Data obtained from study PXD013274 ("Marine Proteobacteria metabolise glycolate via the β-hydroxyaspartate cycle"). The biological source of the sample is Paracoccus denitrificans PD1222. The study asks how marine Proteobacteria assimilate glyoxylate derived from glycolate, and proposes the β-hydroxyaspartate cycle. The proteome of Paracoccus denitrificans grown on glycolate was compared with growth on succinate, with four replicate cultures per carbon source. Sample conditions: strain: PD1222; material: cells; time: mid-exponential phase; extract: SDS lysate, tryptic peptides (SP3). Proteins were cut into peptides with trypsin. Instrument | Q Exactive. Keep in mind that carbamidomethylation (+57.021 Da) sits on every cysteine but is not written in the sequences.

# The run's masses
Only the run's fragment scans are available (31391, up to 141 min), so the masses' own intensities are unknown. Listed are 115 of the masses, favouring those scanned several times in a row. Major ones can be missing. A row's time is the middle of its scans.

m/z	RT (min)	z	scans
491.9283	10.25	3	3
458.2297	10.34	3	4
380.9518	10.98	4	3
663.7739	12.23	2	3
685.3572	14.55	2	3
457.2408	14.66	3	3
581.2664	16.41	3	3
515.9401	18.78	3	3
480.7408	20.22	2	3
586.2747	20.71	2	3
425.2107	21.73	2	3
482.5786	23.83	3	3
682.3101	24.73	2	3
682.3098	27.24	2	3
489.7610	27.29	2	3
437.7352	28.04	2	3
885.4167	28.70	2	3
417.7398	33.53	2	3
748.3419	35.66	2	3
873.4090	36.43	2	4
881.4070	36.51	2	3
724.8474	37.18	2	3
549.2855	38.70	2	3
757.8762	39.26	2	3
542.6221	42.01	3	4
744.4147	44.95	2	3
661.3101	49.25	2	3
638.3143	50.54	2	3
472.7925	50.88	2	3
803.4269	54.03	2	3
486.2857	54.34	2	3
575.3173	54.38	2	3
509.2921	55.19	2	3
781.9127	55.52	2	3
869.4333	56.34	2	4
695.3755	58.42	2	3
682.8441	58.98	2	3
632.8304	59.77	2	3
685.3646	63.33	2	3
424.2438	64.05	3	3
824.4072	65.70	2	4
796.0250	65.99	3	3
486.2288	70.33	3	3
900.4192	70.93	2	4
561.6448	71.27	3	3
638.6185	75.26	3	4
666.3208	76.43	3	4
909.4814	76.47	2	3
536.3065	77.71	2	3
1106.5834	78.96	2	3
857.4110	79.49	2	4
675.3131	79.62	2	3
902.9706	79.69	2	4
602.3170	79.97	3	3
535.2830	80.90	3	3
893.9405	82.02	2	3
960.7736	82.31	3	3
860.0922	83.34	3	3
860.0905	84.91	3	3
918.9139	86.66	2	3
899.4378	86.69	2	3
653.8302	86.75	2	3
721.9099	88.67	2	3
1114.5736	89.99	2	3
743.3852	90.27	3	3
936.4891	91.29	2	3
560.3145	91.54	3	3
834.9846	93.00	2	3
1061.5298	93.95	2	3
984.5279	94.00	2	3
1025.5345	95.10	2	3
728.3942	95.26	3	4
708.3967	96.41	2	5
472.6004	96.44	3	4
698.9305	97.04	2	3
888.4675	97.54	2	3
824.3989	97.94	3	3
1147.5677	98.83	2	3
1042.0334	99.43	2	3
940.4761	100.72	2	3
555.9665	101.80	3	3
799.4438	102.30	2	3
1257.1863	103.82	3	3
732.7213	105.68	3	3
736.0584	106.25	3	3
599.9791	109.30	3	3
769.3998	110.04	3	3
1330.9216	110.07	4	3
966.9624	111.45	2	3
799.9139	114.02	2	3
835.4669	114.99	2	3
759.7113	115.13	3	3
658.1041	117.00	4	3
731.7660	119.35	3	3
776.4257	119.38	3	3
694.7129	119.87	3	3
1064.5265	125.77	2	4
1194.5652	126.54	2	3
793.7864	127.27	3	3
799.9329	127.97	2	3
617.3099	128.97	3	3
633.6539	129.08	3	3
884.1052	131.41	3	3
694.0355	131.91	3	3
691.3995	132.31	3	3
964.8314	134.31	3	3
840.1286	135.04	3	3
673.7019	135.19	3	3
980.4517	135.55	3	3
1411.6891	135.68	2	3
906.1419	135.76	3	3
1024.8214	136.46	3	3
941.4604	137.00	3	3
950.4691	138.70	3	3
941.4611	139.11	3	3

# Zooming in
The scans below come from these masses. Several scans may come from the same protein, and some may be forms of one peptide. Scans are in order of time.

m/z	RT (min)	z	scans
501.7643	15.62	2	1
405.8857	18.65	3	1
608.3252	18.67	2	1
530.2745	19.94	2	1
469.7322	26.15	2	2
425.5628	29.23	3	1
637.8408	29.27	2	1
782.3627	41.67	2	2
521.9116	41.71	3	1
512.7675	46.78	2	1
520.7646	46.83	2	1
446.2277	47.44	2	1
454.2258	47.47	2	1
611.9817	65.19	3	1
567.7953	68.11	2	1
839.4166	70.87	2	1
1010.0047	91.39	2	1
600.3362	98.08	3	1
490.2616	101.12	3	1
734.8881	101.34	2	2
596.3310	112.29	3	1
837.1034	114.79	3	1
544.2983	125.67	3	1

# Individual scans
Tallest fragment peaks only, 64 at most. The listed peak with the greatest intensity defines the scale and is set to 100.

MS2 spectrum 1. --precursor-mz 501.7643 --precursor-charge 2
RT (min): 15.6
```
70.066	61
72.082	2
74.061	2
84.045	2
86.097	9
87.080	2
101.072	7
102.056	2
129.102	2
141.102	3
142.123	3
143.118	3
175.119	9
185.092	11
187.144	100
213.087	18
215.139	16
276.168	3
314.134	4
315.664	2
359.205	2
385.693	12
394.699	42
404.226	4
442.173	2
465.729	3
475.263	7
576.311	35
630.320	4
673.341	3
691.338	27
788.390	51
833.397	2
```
First choice: TIPDTAQTR (prob. 99%)
From: AMP nucleosidase (Pden_2515, A1B508)
Marked peaks:
mz,ion
70.07,immonium P
74.06,a1
84.05,immonium Q-NH3
86.10,immonium L/I
101.07,immonium Q
175.12,y1
185.09,internal PD-CO
187.14,a2
213.09,internal PD
215.14,b2
276.17,y2
314.13,internal PDT
385.69,y7-H2O(2+)
394.70,y7(2+)
404.23,y3
475.26,y4
576.31,y5
691.34,y6
788.39,y7

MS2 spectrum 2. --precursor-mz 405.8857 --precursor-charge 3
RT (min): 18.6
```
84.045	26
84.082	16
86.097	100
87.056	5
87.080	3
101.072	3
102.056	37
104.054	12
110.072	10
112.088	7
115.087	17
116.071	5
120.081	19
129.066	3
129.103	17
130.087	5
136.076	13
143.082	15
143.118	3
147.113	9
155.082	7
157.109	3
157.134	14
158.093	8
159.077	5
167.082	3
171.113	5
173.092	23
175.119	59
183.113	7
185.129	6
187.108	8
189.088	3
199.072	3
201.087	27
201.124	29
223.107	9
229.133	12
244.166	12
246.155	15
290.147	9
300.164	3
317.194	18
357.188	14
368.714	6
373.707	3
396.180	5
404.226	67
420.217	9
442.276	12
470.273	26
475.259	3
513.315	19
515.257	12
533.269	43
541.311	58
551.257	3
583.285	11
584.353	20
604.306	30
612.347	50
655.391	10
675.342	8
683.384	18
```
First choice: REALAAAESAAR (prob. 99%)
From: Histone family protein nucleoid-structuring protein H-NS (Pden_2782, A1B5S2)
Marked peaks:
mz,ion
84.05,immonium E-H2O
86.10,immonium L/I
102.06,immonium E
112.09,immonium R-NH3
115.09,internal AA-CO
143.08,internal AA
157.11,y1-H2O
157.13,internal AL-CO
158.09,y1-NH3
159.08,internal SA
173.09,internal EA-CO
175.12,y1
185.13,internal AL
201.09,internal EA
229.13,y2-NH3
246.16,y2
300.16,y3-NH3
317.19,y3
357.19,b3
404.23,y4
442.28,a4
470.27,b4
513.32,a5
515.26,y5-H2O
533.27,y5
541.31,b5
584.35,a6
604.31,y6
612.35,b6
655.39,a7
675.34,y7
683.38,b7

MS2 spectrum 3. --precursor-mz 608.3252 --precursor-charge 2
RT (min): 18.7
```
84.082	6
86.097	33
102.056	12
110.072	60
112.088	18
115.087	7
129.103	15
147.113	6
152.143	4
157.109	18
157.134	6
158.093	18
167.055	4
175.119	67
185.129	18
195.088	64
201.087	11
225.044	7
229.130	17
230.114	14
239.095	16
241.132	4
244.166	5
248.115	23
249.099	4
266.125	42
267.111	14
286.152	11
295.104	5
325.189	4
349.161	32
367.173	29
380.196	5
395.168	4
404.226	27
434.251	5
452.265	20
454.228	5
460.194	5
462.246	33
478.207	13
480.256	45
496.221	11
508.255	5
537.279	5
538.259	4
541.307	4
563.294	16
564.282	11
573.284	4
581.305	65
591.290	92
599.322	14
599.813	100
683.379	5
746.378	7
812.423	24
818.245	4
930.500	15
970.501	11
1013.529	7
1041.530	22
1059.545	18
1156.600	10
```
The same neutral mass as scan 2, at another charge and at about the same time. The peaks in common include scan 2's b5, b7, y1 and y4.
First choice: REALAAAESAAR (prob. 99%)
From: Histone family protein nucleoid-structuring protein H-NS (Pden_2782, A1B5S2)
Marked peaks:
mz,ion
86.10,immonium L/I
102.06,immonium E
112.09,immonium R-NH3
157.11,y1-H2O
158.09,y1-NH3
175.12,y1
229.13,y2-NH3
230.11,internal SAA
286.15,b2
404.23,y4
452.27,b4-H2O
541.31,b5
599.32,p-H2O(2+)
599.81,p-NH3(2+)
683.38,b7
746.38,y8
812.42,b8
930.50,y10
970.50,b10
1041.53,b11
1059.55,y11

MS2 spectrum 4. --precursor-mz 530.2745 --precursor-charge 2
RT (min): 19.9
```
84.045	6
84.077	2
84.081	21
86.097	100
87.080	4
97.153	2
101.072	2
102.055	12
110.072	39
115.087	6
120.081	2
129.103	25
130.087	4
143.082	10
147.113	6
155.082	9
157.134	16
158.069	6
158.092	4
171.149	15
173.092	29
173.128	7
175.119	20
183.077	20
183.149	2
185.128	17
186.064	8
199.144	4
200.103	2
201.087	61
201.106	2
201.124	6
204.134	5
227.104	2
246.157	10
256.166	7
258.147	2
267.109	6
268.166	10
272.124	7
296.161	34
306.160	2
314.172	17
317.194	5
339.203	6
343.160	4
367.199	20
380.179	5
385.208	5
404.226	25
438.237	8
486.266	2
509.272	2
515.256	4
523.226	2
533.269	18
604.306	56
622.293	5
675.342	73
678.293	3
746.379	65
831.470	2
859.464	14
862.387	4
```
Compared with scan 2, this peptide measures about 156.10 Da lighter. Recurring here: scan 2's y1, y2, y3, y4, y5, y6 and y7. Shifted by that mass: that scan's b3 to 201.09 (b2 here), b4 to 314.17 (b3 here), b5 to 385.21 (b4 here).
First choice: EALAAAESAAR (prob. 99%)
From: Histone family protein nucleoid-structuring protein H-NS (Pden_2782, A1B5S2)
Marked peaks:
mz,ion
84.05,immonium E-H2O
86.10,immonium L/I
102.06,a1
115.09,internal AA-CO
143.08,internal AA
157.13,internal AL-CO
158.09,y1-NH3
173.09,a2
175.12,y1
183.08,b2-H2O
185.13,internal AL
201.09,b2
246.16,y2
256.17,internal ALA
272.12,internal AAE
296.16,b3-H2O
314.17,b3
317.19,y3
343.16,internal AAAE
367.20,b4-H2O
385.21,b4
404.23,y4
438.24,b5-H2O
509.27,b6-H2O
515.26,y5-H2O
533.27,y5
604.31,y6
675.34,y7
746.38,y8
859.46,y9

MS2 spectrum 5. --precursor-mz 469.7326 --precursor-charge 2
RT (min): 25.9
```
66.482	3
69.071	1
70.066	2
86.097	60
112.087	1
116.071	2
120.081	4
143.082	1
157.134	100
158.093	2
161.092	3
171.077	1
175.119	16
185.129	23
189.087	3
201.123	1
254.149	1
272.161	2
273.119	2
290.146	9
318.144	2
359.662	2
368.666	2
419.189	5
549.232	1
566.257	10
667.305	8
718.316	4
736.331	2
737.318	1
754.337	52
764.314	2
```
First choice: AISTFEDR (prob. 99%)
From: Histone family protein nucleoid-structuring protein H-NS (Pden_2782, A1B5S2)
Marked peaks:
mz,ion
86.10,immonium L/I
112.09,immonium R-NH3
120.08,immonium F
157.13,a2
158.09,y1-NH3
161.09,internal ST-CO
171.08,internal ST-H2O
175.12,y1
185.13,b2
189.09,internal ST
201.12,internal IS
254.15,b3-H2O
272.16,b3
273.12,y2-NH3
290.15,y2
368.67,y6-H2O(2+)
419.19,y3
549.23,y4-NH3
566.26,y4
667.31,y5
736.33,y6-H2O
737.32,y6-NH3
754.34,y6

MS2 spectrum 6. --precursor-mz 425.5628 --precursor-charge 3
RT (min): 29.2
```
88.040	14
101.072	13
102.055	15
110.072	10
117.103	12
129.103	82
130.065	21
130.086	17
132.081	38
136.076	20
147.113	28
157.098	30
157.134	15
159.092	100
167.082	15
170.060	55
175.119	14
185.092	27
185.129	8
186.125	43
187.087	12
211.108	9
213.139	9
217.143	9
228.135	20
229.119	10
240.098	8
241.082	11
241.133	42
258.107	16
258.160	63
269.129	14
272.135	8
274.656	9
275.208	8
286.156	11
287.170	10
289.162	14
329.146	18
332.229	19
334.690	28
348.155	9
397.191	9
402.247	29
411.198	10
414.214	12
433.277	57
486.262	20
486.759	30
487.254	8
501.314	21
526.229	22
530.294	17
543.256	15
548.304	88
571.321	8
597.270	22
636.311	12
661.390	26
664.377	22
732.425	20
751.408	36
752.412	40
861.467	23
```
First choice: WVQEALDTGKK (prob. 99%)
From: Histone family protein nucleoid-structuring protein H-NS (Pden_2782, A1B5S2)
Marked peaks:
mz,ion
88.04,immonium D
101.07,immonium Q
102.06,immonium E
129.10,y1-H2O
130.09,y1-NH3
147.11,y1
157.13,internal AL-CO
159.09,immonium W
185.13,internal AL
186.13,internal GK
217.14,y4(2+)
228.14,internal VQ
229.12,internal LD
240.10,internal QE-H2O
258.11,internal QE
258.16,a2
274.66,y5(2+)
275.21,y2
286.16,b2
287.17,internal TGK
329.15,internal QEA
332.23,y3
397.19,b3-NH3
414.21,b3
433.28,y4
486.26,y9-H2O(2+)
486.76,y9-NH3(2+)
526.23,b4-NH3
530.29,y5-H2O
543.26,b4
548.30,y5
597.27,b5-NH3
661.39,y6
732.43,y7
861.47,y8

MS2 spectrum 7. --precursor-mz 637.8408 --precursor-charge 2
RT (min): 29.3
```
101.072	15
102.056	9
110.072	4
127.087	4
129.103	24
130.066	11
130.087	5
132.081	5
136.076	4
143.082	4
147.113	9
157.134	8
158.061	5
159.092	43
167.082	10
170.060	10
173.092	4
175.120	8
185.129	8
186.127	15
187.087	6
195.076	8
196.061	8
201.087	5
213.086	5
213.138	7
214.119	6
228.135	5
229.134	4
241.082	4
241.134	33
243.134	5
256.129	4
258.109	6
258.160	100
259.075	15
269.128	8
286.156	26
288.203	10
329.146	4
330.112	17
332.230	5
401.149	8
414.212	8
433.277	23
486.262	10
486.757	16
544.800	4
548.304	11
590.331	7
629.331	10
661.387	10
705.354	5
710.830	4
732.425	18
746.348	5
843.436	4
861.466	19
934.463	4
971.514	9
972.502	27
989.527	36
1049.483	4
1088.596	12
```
Same neutral mass as scan 6, at another charge and at about the same time. Shared peaks include that scan's b3, y1, y3, y4, y5, y6, y7 and y8.
First choice: WVQEALDTGKK (prob. 99%)
From: Histone family protein nucleoid-structuring protein H-NS (Pden_2782, A1B5S2)
Marked peaks:
mz,ion
101.07,immonium Q
102.06,immonium E
129.10,y1-H2O
130.09,y1-NH3
147.11,y1
157.13,internal AL-CO
159.09,immonium W
173.09,internal EA-CO
185.13,internal AL
201.09,internal EA
228.14,internal VQ
258.11,internal QE
258.16,a2
286.16,b2
329.15,internal QEA
332.23,y3
414.21,b3
433.28,y4
486.26,y9-H2O(2+)
486.76,y9-NH3(2+)
544.80,y10(2+)
548.30,y5
629.33,p-NH3(2+)
661.39,y6
732.43,y7
861.47,y8
971.51,y9-H2O
972.50,y9-NH3
989.53,y9
1088.60,y10

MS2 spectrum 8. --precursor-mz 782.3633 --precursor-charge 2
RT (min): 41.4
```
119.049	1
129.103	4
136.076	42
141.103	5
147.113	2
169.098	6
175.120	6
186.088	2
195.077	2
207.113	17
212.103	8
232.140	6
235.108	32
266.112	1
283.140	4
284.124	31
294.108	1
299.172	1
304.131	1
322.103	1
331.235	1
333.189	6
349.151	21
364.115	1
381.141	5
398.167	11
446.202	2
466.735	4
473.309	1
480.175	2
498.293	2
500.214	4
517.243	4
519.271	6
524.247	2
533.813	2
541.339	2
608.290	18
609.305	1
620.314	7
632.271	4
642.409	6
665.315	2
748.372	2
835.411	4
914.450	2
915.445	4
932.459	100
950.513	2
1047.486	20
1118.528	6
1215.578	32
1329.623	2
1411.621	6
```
First choice: YANPADPSQTWTGR (prob. 99%)
From: Histone family protein nucleoid-structuring protein H-NS (Pden_2782, A1B5S2)
Marked peaks:
mz,ion
136.08,immonium Y
141.10,internal PA-CO
169.10,internal PA
175.12,y1
186.09,internal AN
207.11,a2
212.10,internal NP
232.14,y2
235.11,b2
283.14,internal ANP
284.12,internal PAD
333.19,y3
349.15,b3
398.17,internal NPAD
446.20,b4
466.74,y8(2+)
500.21,b5-NH3
517.24,b5
519.27,y4
524.25,y9(2+)
608.29,y11(2+)
620.31,y5
632.27,b6
665.32,y12(2+)
748.37,y6
835.41,y7
914.45,y8-H2O
915.45,y8-NH3
932.46,y8
1047.49,y9
1118.53,y10
1215.58,y11
1329.62,y12

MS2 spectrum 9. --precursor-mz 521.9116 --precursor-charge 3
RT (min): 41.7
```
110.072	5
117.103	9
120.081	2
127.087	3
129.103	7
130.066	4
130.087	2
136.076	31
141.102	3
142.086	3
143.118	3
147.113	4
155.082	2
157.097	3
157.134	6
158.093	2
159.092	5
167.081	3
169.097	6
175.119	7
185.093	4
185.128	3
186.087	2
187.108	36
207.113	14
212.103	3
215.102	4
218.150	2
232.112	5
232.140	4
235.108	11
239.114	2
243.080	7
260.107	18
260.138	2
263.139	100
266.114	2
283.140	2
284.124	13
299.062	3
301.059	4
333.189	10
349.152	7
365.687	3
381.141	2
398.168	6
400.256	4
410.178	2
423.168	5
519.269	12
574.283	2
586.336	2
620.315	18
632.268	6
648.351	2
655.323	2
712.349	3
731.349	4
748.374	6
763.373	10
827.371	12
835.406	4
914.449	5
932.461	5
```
Same neutral mass as scan 8, in a different charge state and at about the same time. Recurring here: that scan's y1, y2, y3, y4, y5, y6, y7 and y8.
First choice: YANPADPSQTWTGR (prob. 99%)
From: Histone family protein nucleoid-structuring protein H-NS (Pden_2782, A1B5S2)
Marked peaks:
mz,ion
136.08,immonium Y
158.09,y1-NH3
159.09,immonium W
175.12,y1
207.11,a2
232.14,y2
235.11,b2
260.14,y4(2+)
283.14,internal ANP
284.12,internal PAD
333.19,y3
349.15,b3
365.69,y6-H2O(2+)
398.17,internal NPAD
519.27,y4
620.32,y5
632.27,b6
731.35,y6-NH3
748.37,y6
835.41,y7
914.45,y8-H2O
932.46,y8

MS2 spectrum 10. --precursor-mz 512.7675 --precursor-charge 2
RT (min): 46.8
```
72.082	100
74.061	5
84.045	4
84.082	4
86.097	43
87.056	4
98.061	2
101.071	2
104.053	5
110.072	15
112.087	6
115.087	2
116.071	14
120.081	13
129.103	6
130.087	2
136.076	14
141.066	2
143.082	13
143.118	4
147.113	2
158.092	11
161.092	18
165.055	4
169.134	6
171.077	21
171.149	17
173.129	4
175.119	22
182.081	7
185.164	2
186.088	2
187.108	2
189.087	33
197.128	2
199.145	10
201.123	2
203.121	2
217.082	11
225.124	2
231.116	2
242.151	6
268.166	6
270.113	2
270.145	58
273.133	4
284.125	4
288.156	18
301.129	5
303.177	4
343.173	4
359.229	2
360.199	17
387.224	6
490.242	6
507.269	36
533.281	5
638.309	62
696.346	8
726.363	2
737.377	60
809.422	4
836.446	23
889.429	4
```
First choice: STVVMFGGAR (prob. 99%)
From: AMP nucleosidase (Pden_2515, A1B508)
Marked peaks:
mz,ion
72.08,immonium V
74.06,immonium T
104.05,immonium M
112.09,immonium R-NH3
120.08,immonium F
158.09,y1-NH3
161.09,a2
171.08,b2-H2O
171.15,internal VV-CO
173.13,internal TV-CO
175.12,y1
186.09,internal GGA
189.09,b2
199.15,internal VV
201.12,internal TV
203.12,internal VM-CO
231.12,internal VM
270.15,b3-H2O
288.16,b3
303.18,y3
343.17,y4-NH3
359.23,a4
360.20,y4
387.22,b4
490.24,y5-NH3
507.27,y5
638.31,y6
737.38,y7
836.45,y8

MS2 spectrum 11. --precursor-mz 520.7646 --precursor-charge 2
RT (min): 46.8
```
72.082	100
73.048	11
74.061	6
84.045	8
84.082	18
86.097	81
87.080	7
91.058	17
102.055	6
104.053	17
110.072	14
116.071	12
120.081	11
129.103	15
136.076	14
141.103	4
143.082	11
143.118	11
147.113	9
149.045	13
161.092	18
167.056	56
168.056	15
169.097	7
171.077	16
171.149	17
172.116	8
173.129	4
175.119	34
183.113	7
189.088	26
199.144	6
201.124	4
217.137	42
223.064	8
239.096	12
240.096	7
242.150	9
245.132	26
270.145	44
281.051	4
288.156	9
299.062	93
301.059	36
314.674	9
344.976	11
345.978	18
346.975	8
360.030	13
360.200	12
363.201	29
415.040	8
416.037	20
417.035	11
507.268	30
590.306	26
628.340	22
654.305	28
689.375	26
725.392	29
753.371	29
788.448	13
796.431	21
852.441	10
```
Relative to scan 10, this peptide measures about 15.99 Da heavier. Recurring here: that scan's b2, b3, y1, y4 and y5. Shifted by that mass: scan 10's y6 to 654.31, y7 to 753.37, y8 to 852.44.
First choice: STVVM(ox)FGGAR (prob. 99%)
From: AMP nucleosidase (Pden_2515, A1B508)
Marked peaks:
mz,ion
72.08,immonium V
74.06,immonium T
104.05,immonium M
120.08,immonium F
161.09,a2
171.08,b2-H2O
175.12,y1
189.09,b2
270.15,b3-H2O
288.16,b3
360.20,y4
507.27,y5
590.31,y6-CH4SO
654.31,y6
689.38,y7-CH4SO
753.37,y7
788.45,y8-CH4SO
852.44,y8

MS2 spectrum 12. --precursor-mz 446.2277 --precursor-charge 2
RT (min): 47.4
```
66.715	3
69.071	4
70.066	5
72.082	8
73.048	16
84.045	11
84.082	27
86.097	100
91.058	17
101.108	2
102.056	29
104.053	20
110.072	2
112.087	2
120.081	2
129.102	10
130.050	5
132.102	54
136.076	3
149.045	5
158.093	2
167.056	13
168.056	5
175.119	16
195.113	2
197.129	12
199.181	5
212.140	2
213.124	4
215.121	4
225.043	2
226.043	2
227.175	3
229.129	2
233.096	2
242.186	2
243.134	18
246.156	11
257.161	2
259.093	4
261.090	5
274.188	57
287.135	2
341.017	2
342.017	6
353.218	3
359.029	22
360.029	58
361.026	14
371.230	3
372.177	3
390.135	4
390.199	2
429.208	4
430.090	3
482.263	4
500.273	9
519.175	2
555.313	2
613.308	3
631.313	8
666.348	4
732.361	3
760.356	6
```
First choice: KLEEMEI (prob. 98%)
From: Histone family protein nucleoid-structuring protein H-NS (Pden_2782, A1B5S2)
Marked peaks:
mz,ion
84.05,immonium E-H2O
84.08,immonium K-NH3
86.10,immonium L/I
101.11,a1
102.06,immonium E
104.05,immonium M
132.10,y1
242.19,b2
243.13,y2-H2O
353.22,b3-H2O
371.23,b3
372.18,internal LEE
390.14,internal EEM
482.26,b4-H2O
500.27,b4
519.18,internal EEME
613.31,b5-H2O
631.31,b5
732.36,a6
760.36,b6

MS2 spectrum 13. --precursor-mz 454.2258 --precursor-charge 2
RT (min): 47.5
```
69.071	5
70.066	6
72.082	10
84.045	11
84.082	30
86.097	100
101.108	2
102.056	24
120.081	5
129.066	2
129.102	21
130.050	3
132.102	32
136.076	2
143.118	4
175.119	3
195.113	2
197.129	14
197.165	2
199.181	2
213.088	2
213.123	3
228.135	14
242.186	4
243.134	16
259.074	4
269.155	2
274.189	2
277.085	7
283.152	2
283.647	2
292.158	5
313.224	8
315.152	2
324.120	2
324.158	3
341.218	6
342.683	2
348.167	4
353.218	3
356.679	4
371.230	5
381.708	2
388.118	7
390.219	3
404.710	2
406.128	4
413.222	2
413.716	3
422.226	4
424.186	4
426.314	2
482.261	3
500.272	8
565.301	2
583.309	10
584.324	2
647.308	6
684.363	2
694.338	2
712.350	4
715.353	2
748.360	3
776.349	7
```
Relative to scan 12, the neutral mass is about 16.00 Da heavier. Recurring here: that scan's b2, b3, b4 and y1. Shifted by that mass: that scan's b5 to 647.31, b6 to 776.35.
First choice: KLEEM(ox)EI (prob. 99%)
From: Histone family protein nucleoid-structuring protein H-NS (Pden_2782, A1B5S2)
Marked peaks:
mz,ion
84.05,immonium E-H2O
84.08,immonium K-NH3
86.10,immonium L/I
101.11,a1
102.06,immonium E
132.10,y1
242.19,b2
243.13,y2-H2O
259.07,internal EM(ox)-H2O
277.09,internal EM(ox)
315.15,b5-H2O(2+)
324.16,b5(2+)
353.22,b3-H2O
371.23,b3
388.12,internal EEM(ox)-H2O
406.13,internal EEM(ox)
422.23,p-CH4SO(2+)
482.26,b4-H2O
500.27,b4
583.31,b5-CH4SO
647.31,b5
712.35,b6-CH4SO
715.35,y6-CH4SO
748.36,a6
776.35,b6

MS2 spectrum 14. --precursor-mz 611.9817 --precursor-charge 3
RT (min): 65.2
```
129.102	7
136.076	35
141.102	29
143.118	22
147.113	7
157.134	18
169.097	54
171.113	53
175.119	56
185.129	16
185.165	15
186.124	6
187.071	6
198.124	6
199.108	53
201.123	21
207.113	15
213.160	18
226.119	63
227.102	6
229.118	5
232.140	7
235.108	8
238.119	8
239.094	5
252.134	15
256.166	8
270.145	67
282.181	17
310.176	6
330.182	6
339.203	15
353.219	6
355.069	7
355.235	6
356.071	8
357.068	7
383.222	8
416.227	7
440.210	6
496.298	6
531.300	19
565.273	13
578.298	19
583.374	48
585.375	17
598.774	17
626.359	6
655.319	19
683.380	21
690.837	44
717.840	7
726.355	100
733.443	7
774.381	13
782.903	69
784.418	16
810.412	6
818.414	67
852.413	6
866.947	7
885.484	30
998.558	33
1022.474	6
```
First choice: TPALAALSHYYDEARR (prob. 99%)
From: AMP nucleosidase (Pden_2515, A1B508)
Marked peaks:
mz,ion
136.08,immonium Y
141.10,internal PA-CO
157.13,internal AL-CO
169.10,internal PA
171.11,a2
175.12,y1
185.13,internal AL
199.11,b2
201.12,internal LS
252.13,b3-H2O
256.17,internal ALA
270.15,b3
282.18,internal PAL
353.22,internal PALA
531.30,y4
578.30,y15(3+)
598.77,y9(2+)
655.32,y10(2+)
690.84,y11(2+)
717.84,y12-NH3(2+)
726.36,y12(2+)
774.38,y13-NH3(2+)
782.90,y13(2+)
818.41,y14(2+)
866.95,y15(2+)

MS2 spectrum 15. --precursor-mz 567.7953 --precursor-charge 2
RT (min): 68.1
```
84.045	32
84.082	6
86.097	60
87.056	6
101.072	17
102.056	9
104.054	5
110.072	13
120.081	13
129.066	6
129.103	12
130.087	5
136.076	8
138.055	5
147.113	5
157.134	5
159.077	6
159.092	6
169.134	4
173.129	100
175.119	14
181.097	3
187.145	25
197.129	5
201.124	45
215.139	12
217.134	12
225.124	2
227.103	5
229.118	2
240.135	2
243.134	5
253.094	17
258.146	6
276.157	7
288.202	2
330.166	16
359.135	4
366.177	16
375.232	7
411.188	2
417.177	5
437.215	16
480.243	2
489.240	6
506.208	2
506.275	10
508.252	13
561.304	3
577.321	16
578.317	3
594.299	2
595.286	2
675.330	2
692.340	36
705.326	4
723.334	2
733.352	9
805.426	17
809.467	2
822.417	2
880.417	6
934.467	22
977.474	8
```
First choice: SIELDAMSLR (prob. 99%)
From: Histone family protein nucleoid-structuring protein H-NS (Pden_2782, A1B5S2)
Marked peaks:
mz,ion
84.05,immonium E-H2O
86.10,immonium L/I
102.06,immonium E
104.05,immonium M
173.13,a2
175.12,y1
201.12,b2
215.14,internal IE-CO
225.12,internal IE-H2O
229.12,internal LD
243.13,internal IE
288.20,y2
330.17,b3
375.23,y3
506.28,y4
692.34,y6
805.43,y7
934.47,y8
Probably co-isolated: DHLAASQPFGDWVEK (3+), giving y1 147.11, b2 253.09, y2 276.16, b3 366.18, b4 437.22, b5 508.25, y4 561.30, b6 595.29, y6 733.35, y7 880.42, y8 977.47

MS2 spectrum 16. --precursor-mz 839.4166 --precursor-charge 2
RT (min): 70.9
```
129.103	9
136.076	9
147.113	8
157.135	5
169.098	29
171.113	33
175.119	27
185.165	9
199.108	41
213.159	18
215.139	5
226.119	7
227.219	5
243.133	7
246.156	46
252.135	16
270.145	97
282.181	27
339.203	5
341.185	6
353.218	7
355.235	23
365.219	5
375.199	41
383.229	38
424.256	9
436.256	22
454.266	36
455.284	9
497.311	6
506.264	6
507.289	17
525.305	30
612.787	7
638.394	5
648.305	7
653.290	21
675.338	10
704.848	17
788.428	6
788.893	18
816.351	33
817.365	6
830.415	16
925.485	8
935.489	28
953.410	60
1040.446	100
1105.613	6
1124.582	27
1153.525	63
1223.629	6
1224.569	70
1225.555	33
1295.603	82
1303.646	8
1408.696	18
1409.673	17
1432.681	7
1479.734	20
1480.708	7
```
Relative to scan 14, this peptide measures about 156.10 Da lighter. Shared peaks include scan 14's b2, b3 and y1. Moved by the same mass, divided by the ion's charge: scan 14's y4 to 375.20 (y3 here), y11(2+) to 612.79 (y10(2+) here), y12(2+) to 648.31 (y11(2+) here), y13(2+) to 704.85 (y12(2+) here), y15(2+) to 788.89 (y14(2+) here).
First choice: TPALAALSHYYDEAR (prob. 99%)
From: AMP nucleosidase (Pden_2515, A1B508)
Marked peaks:
mz,ion
136.08,immonium Y
169.10,internal PA
171.11,a2
175.12,y1
199.11,b2
246.16,y2
252.14,b3-H2O
270.15,b3
282.18,internal PAL
353.22,internal PALA
355.24,a4
365.22,b4-H2O
375.20,y3
383.23,b4
424.26,internal PALAA
436.26,b5-H2O
454.27,b5
497.31,a6
507.29,b6-H2O
525.31,b6
612.79,y10(2+)
638.39,b7
648.31,y11(2+)
653.29,y5
704.85,y12(2+)
788.89,y14(2+)
816.35,y6
830.42,p-H2O(2+)
953.41,y7
1040.45,y8
1153.53,y9
1224.57,y10
1295.60,y11
1303.65,b12
1408.70,y12
1432.68,b13
1479.73,y13

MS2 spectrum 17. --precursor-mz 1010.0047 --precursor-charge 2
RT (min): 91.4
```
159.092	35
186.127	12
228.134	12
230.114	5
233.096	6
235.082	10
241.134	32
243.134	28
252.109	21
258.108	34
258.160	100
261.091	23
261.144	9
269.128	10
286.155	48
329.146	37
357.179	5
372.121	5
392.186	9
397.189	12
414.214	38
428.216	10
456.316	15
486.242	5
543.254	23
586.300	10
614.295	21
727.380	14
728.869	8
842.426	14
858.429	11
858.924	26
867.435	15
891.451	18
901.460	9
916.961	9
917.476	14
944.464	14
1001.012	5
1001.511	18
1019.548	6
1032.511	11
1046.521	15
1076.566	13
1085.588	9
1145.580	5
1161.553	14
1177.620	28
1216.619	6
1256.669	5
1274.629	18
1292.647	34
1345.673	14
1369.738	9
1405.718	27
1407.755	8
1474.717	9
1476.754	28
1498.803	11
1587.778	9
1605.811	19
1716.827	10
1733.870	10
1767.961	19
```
Relative to scan 7, the neutral mass is about 744.33 Da heavier. Recurring here: scan 7's b2 and b3. Shifted by that mass: scan 7's y1 to 891.45 (y7 here), y3 to 1076.57 (y9 here), y4 to 1177.62 (y10 here), y5 to 1292.65 (y11 here), y6 to 1405.72 (y12 here).
First choice: WVQEALDTGKKLEEMEI (prob. 99%)
From: Histone family protein nucleoid-structuring protein H-NS (Pden_2782, A1B5S2)
Marked peaks:
mz,ion
159.09,immonium W
228.13,internal VQ
230.11,internal QE-CO
233.10,internal EM-CO
243.13,y2-H2O
258.11,internal QE
258.16,a2
261.09,internal EM
261.14,y2
286.16,b2
329.15,internal QEA
357.18,internal VQE
392.19,y3
397.19,b3-NH3
414.21,b3
428.22,internal VQEA
543.25,b4
586.30,a5
614.30,b5
727.38,b6
858.43,y15-H2O(2+)
858.92,y15-NH3(2+)
867.44,y15(2+)
891.45,y7
916.96,y16(2+)
944.46,b16(2+)
1001.01,p-H2O(2+)
1001.51,p-NH3(2+)
1019.55,y8
1076.57,y9
1177.62,y10
1256.67,b11
1274.63,y11-H2O
1292.65,y11
1369.74,b12
1405.72,y12
1476.75,y13
1498.80,b13
1587.78,y14-H2O
1605.81,y14
1716.83,y15-NH3
1733.87,y15

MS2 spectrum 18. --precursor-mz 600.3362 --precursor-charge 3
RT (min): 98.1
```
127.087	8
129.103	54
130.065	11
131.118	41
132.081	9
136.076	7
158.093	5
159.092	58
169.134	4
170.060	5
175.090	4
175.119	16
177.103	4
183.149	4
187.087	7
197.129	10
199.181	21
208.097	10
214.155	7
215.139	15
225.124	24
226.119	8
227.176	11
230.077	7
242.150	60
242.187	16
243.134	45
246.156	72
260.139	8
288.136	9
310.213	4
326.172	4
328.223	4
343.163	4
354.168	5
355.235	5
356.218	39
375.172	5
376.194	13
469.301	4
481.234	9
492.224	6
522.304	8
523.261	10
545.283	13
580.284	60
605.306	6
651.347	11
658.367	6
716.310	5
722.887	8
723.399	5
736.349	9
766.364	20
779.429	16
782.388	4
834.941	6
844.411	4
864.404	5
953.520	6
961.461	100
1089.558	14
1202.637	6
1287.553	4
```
First choice: LQLELLKPQMIMDAR (prob. 99%)
From: AMP nucleosidase (Pden_2515, A1B508)
Marked peaks:
mz,ion
158.09,y1-NH3
175.12,y1
214.16,a2
225.12,b2-NH3
242.15,b2
246.16,y2
355.24,b3
356.22,internal LEL
469.30,internal LELL
481.23,y8(2+)
492.22,y4
545.28,y9(2+)
605.31,y5
658.37,y11(2+)
716.31,internal PQMIMD
722.89,y12(2+)
736.35,y6
779.43,y13(2+)
834.94,y14-NH3(2+)
864.40,y7
961.46,y8
1089.56,y9
1202.64,y10
Probably co-isolated: ILTWYDNEWGFSNR (3+), giving b2 227.18, b3 328.22, y3 376.19, y4 523.26, y5 580.28, y6 766.36

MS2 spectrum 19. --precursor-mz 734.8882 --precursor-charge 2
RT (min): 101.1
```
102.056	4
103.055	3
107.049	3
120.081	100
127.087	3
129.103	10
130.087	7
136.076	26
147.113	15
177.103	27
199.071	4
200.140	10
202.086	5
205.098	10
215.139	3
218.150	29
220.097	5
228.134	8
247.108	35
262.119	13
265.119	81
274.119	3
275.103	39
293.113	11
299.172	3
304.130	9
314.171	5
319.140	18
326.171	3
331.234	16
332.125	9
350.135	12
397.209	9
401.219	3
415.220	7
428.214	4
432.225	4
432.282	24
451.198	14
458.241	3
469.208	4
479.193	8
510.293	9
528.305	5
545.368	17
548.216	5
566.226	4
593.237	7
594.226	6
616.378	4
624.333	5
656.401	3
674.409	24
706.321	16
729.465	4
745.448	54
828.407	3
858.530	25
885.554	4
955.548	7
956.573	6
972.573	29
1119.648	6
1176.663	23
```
First choice: EYGFNLAELTIAK (prob. 99%)
From: Histone family protein nucleoid-structuring protein H-NS (Pden_2782, A1B5S2)
Marked peaks:
mz,ion
102.06,a1
120.08,immonium F
129.10,y1-H2O
130.09,y1-NH3
136.08,immonium Y
147.11,y1
177.10,internal GF-CO
200.14,y2-H2O
205.10,internal GF
215.14,internal LT
218.15,y2
228.13,internal NL
262.12,internal FN
265.12,a2
275.10,b2-H2O
293.11,b2
299.17,internal NLA
314.17,internal LAE
319.14,internal GFN
331.23,y3
332.13,b3-H2O
350.14,b3
415.22,internal AELT
428.21,internal NLAE
432.23,internal GFNL
432.28,y4
479.19,b4-H2O
545.37,y5
593.24,b5-H2O
594.23,b5-NH3
656.40,y6-H2O
674.41,y6
706.32,b6-H2O
745.45,y7
858.53,y8
955.55,y9-NH3
972.57,y9
1119.65,y10
1176.66,y11

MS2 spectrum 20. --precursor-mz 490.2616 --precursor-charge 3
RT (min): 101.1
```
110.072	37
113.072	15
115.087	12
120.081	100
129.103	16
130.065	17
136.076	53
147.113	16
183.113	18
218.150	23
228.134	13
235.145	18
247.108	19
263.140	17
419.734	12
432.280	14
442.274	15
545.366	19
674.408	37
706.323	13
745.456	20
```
The same neutral mass as scan 19, at another charge and at about the same time. Recurring here: that scan's y1, y2, y4, y5 and y6.
First choice: EYGFNLAELTIAK (prob. 99%)
From: Histone family protein nucleoid-structuring protein H-NS (Pden_2782, A1B5S2)
Marked peaks:
mz,ion
120.08,immonium F
129.10,y1-H2O
136.08,immonium Y
147.11,y1
218.15,y2
228.13,internal NL
432.28,y4
545.37,y5
674.41,y6
706.32,b6-H2O

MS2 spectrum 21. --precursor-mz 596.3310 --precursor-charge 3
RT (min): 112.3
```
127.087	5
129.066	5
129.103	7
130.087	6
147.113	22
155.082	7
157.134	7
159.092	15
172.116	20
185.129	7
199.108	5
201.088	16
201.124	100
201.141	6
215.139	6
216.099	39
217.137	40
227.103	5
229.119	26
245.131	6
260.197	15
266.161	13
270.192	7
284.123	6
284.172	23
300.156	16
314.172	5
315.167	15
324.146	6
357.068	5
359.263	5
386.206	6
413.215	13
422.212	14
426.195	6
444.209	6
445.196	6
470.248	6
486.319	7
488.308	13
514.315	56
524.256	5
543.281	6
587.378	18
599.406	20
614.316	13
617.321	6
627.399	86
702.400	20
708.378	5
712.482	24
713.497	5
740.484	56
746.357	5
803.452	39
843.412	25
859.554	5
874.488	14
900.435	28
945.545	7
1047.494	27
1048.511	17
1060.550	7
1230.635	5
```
First choice: RIPFILFGPEFWHK (prob. 99%)
From: AMP nucleosidase (Pden_2515, A1B508)
Marked peaks:
mz,ion
127.09,b2-NH3(2+)
129.10,y1-H2O
130.09,y1-NH3
147.11,y1
159.09,immonium W
266.16,y2-H2O
270.19,b2
284.12,internal GPE
284.17,y2
422.21,y6(2+)
470.25,y3
486.32,a4
514.32,b4
524.26,y8(2+)
599.41,a5
617.32,y4
627.40,b5
712.48,a6
740.48,b6
746.36,y5
843.41,y6
900.44,y7
1047.49,y8
Probably co-isolated: DITNVALDAATDVEVLK (3+), giving b2 229.12, y2 260.20, y3 359.26, b4 444.21, y4 488.31, b5 543.28, y5 587.38, b6 614.32, y6 702.40, y7 803.45, y8 874.49, y10 1060.55

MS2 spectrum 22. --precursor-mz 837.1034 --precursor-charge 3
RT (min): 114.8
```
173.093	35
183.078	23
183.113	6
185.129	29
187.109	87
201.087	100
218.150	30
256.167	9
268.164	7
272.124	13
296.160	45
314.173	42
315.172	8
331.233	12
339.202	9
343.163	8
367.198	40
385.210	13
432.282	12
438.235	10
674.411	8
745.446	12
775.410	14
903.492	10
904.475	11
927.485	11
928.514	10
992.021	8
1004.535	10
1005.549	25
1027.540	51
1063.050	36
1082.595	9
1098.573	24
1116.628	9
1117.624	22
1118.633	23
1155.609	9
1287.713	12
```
Against scan 20, this peptide measures about 1040.53 Da heavier. Shared peaks include that scan's y2, y4 and y6.
First choice: EALAAAESAAREYGFNLAELTIAK (prob. 90%)
From: Histone family protein nucleoid-structuring protein H-NS (Pden_2782, A1B5S2)
Marked peaks:
mz,ion
173.09,a2
183.08,b2-H2O
185.13,internal AL
201.09,b2
218.15,y2
256.17,internal ALA
272.12,internal AAE
296.16,b3-H2O
314.17,b3
331.23,y3
343.16,internal AAAE
367.20,b4-H2O
385.21,b4
432.28,y4
438.24,b5-H2O
674.41,y6
745.45,y7
927.49,y17(2+)
992.02,y18(2+)
1027.54,y19(2+)
1063.05,y20(2+)
1098.57,y21(2+)

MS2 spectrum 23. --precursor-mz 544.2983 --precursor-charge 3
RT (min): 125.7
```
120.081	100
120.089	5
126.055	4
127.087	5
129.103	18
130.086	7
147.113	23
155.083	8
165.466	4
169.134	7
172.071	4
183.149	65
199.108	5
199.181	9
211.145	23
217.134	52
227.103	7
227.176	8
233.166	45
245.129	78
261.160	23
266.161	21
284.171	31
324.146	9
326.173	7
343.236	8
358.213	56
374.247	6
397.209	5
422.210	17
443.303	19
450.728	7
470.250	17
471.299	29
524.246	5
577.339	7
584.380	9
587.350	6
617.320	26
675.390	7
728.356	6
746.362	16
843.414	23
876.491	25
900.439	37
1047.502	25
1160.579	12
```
Relative to scan 21, this peptide measures about 156.10 Da lighter. Shared peaks include that scan's y2, y3, y4, y5, y6, y6(2+), y7 and y8. Moved by the same mass: that scan's b4 to 358.21 (b3 here), b5 to 471.30 (b4 here), b6 to 584.38 (b5 here).
First choice: IPFILFGPEFWHK (prob. 99%)
From: AMP nucleosidase (Pden_2515, A1B508)
Marked peaks:
mz,ion
120.08,immonium F
127.09,internal GP-CO
129.10,y1-H2O
130.09,y1-NH3
147.11,y1
155.08,internal GP
183.15,a2
199.11,internal PE-CO
199.18,internal IL-CO
211.15,b2
217.13,internal PF-CO
227.10,internal PE
227.18,internal IL
233.17,internal FI-CO
245.13,internal PF
261.16,internal FI
266.16,y2-H2O
284.17,y2
324.15,internal WH
358.21,b3
374.25,internal FIL
422.21,y6(2+)
443.30,a4
450.73,y7(2+)
470.25,y3
471.30,b4
584.38,b5
617.32,y4
675.39,internal PFILFG
728.36,y5-H2O
746.36,y5
843.41,y6
900.44,y7
1047.50,y8
1160.58,y9

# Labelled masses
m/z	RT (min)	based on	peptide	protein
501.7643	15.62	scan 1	TIPDTAQTR	AMP nucleosidase (A1B508)
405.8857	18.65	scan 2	REALAAAESAAR	Histone family protein nucleoid-structuring protein H-NS (A1B5S2)
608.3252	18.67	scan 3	REALAAAESAAR	Histone family protein nucleoid-structuring protein H-NS (A1B5S2)
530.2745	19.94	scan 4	EALAAAESAAR	Histone family protein nucleoid-structuring protein H-NS (A1B5S2)
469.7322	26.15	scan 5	AISTFEDR	Histone family protein nucleoid-structuring protein H-NS (A1B5S2)
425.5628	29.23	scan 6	WVQEALDTGKK	Histone family protein nucleoid-structuring protein H-NS (A1B5S2)
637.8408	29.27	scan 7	WVQEALDTGKK	Histone family protein nucleoid-structuring protein H-NS (A1B5S2)
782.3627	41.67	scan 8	YANPADPSQTWTGR	Histone family protein nucleoid-structuring protein H-NS (A1B5S2)
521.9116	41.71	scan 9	YANPADPSQTWTGR	Histone family protein nucleoid-structuring protein H-NS (A1B5S2)
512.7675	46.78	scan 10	STVVMFGGAR	AMP nucleosidase (A1B508)
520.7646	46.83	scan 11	STVVM(ox)FGGAR	AMP nucleosidase (A1B508)
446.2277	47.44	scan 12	KLEEMEI	Histone family protein nucleoid-structuring protein H-NS (A1B5S2)
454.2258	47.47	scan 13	KLEEM(ox)EI	Histone family protein nucleoid-structuring protein H-NS (A1B5S2)
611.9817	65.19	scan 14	TPALAALSHYYDEARR	AMP nucleosidase (A1B508)
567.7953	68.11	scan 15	SIELDAMSLR	Histone family protein nucleoid-structuring protein H-NS (A1B5S2)
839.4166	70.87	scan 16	TPALAALSHYYDEAR	AMP nucleosidase (A1B508)
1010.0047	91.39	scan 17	WVQEALDTGKKLEEMEI	Histone family protein nucleoid-structuring protein H-NS (A1B5S2)
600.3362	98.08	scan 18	LQLELLKPQMIMDAR	AMP nucleosidase (A1B508)
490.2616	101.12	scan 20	EYGFNLAELTIAK	Histone family protein nucleoid-structuring protein H-NS (A1B5S2)
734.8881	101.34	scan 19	EYGFNLAELTIAK	Histone family protein nucleoid-structuring protein H-NS (A1B5S2)
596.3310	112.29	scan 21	RIPFILFGPEFWHK	AMP nucleosidase (A1B508)
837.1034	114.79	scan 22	EALAAAESAAREYGFNLAELTIAK	Histone family protein nucleoid-structuring protein H-NS (A1B5S2)
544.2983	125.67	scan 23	IPFILFGPEFWHK	AMP nucleosidase (A1B508)

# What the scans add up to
- Scans 1, 10, 11, 14, 16, 18, 21 and 23: 7 peptides of AMP nucleosidase (Pden_2515, A1B508). These scans cover residues 32-40, 64-78, 82-91, 103-118 and 229-242 of its 284 residues.
- Scans 2, 3, 4, 5, 6, 7, 8, 9, 12, 13, 15, 17, 19, 20 and 22: 10 peptides of Histone family protein nucleoid-structuring protein H-NS (Pden_2782, A1B5S2). These scans cover residues 2-11, 23-30, 33-57, 67-80 and 86-102 of its 102 residues.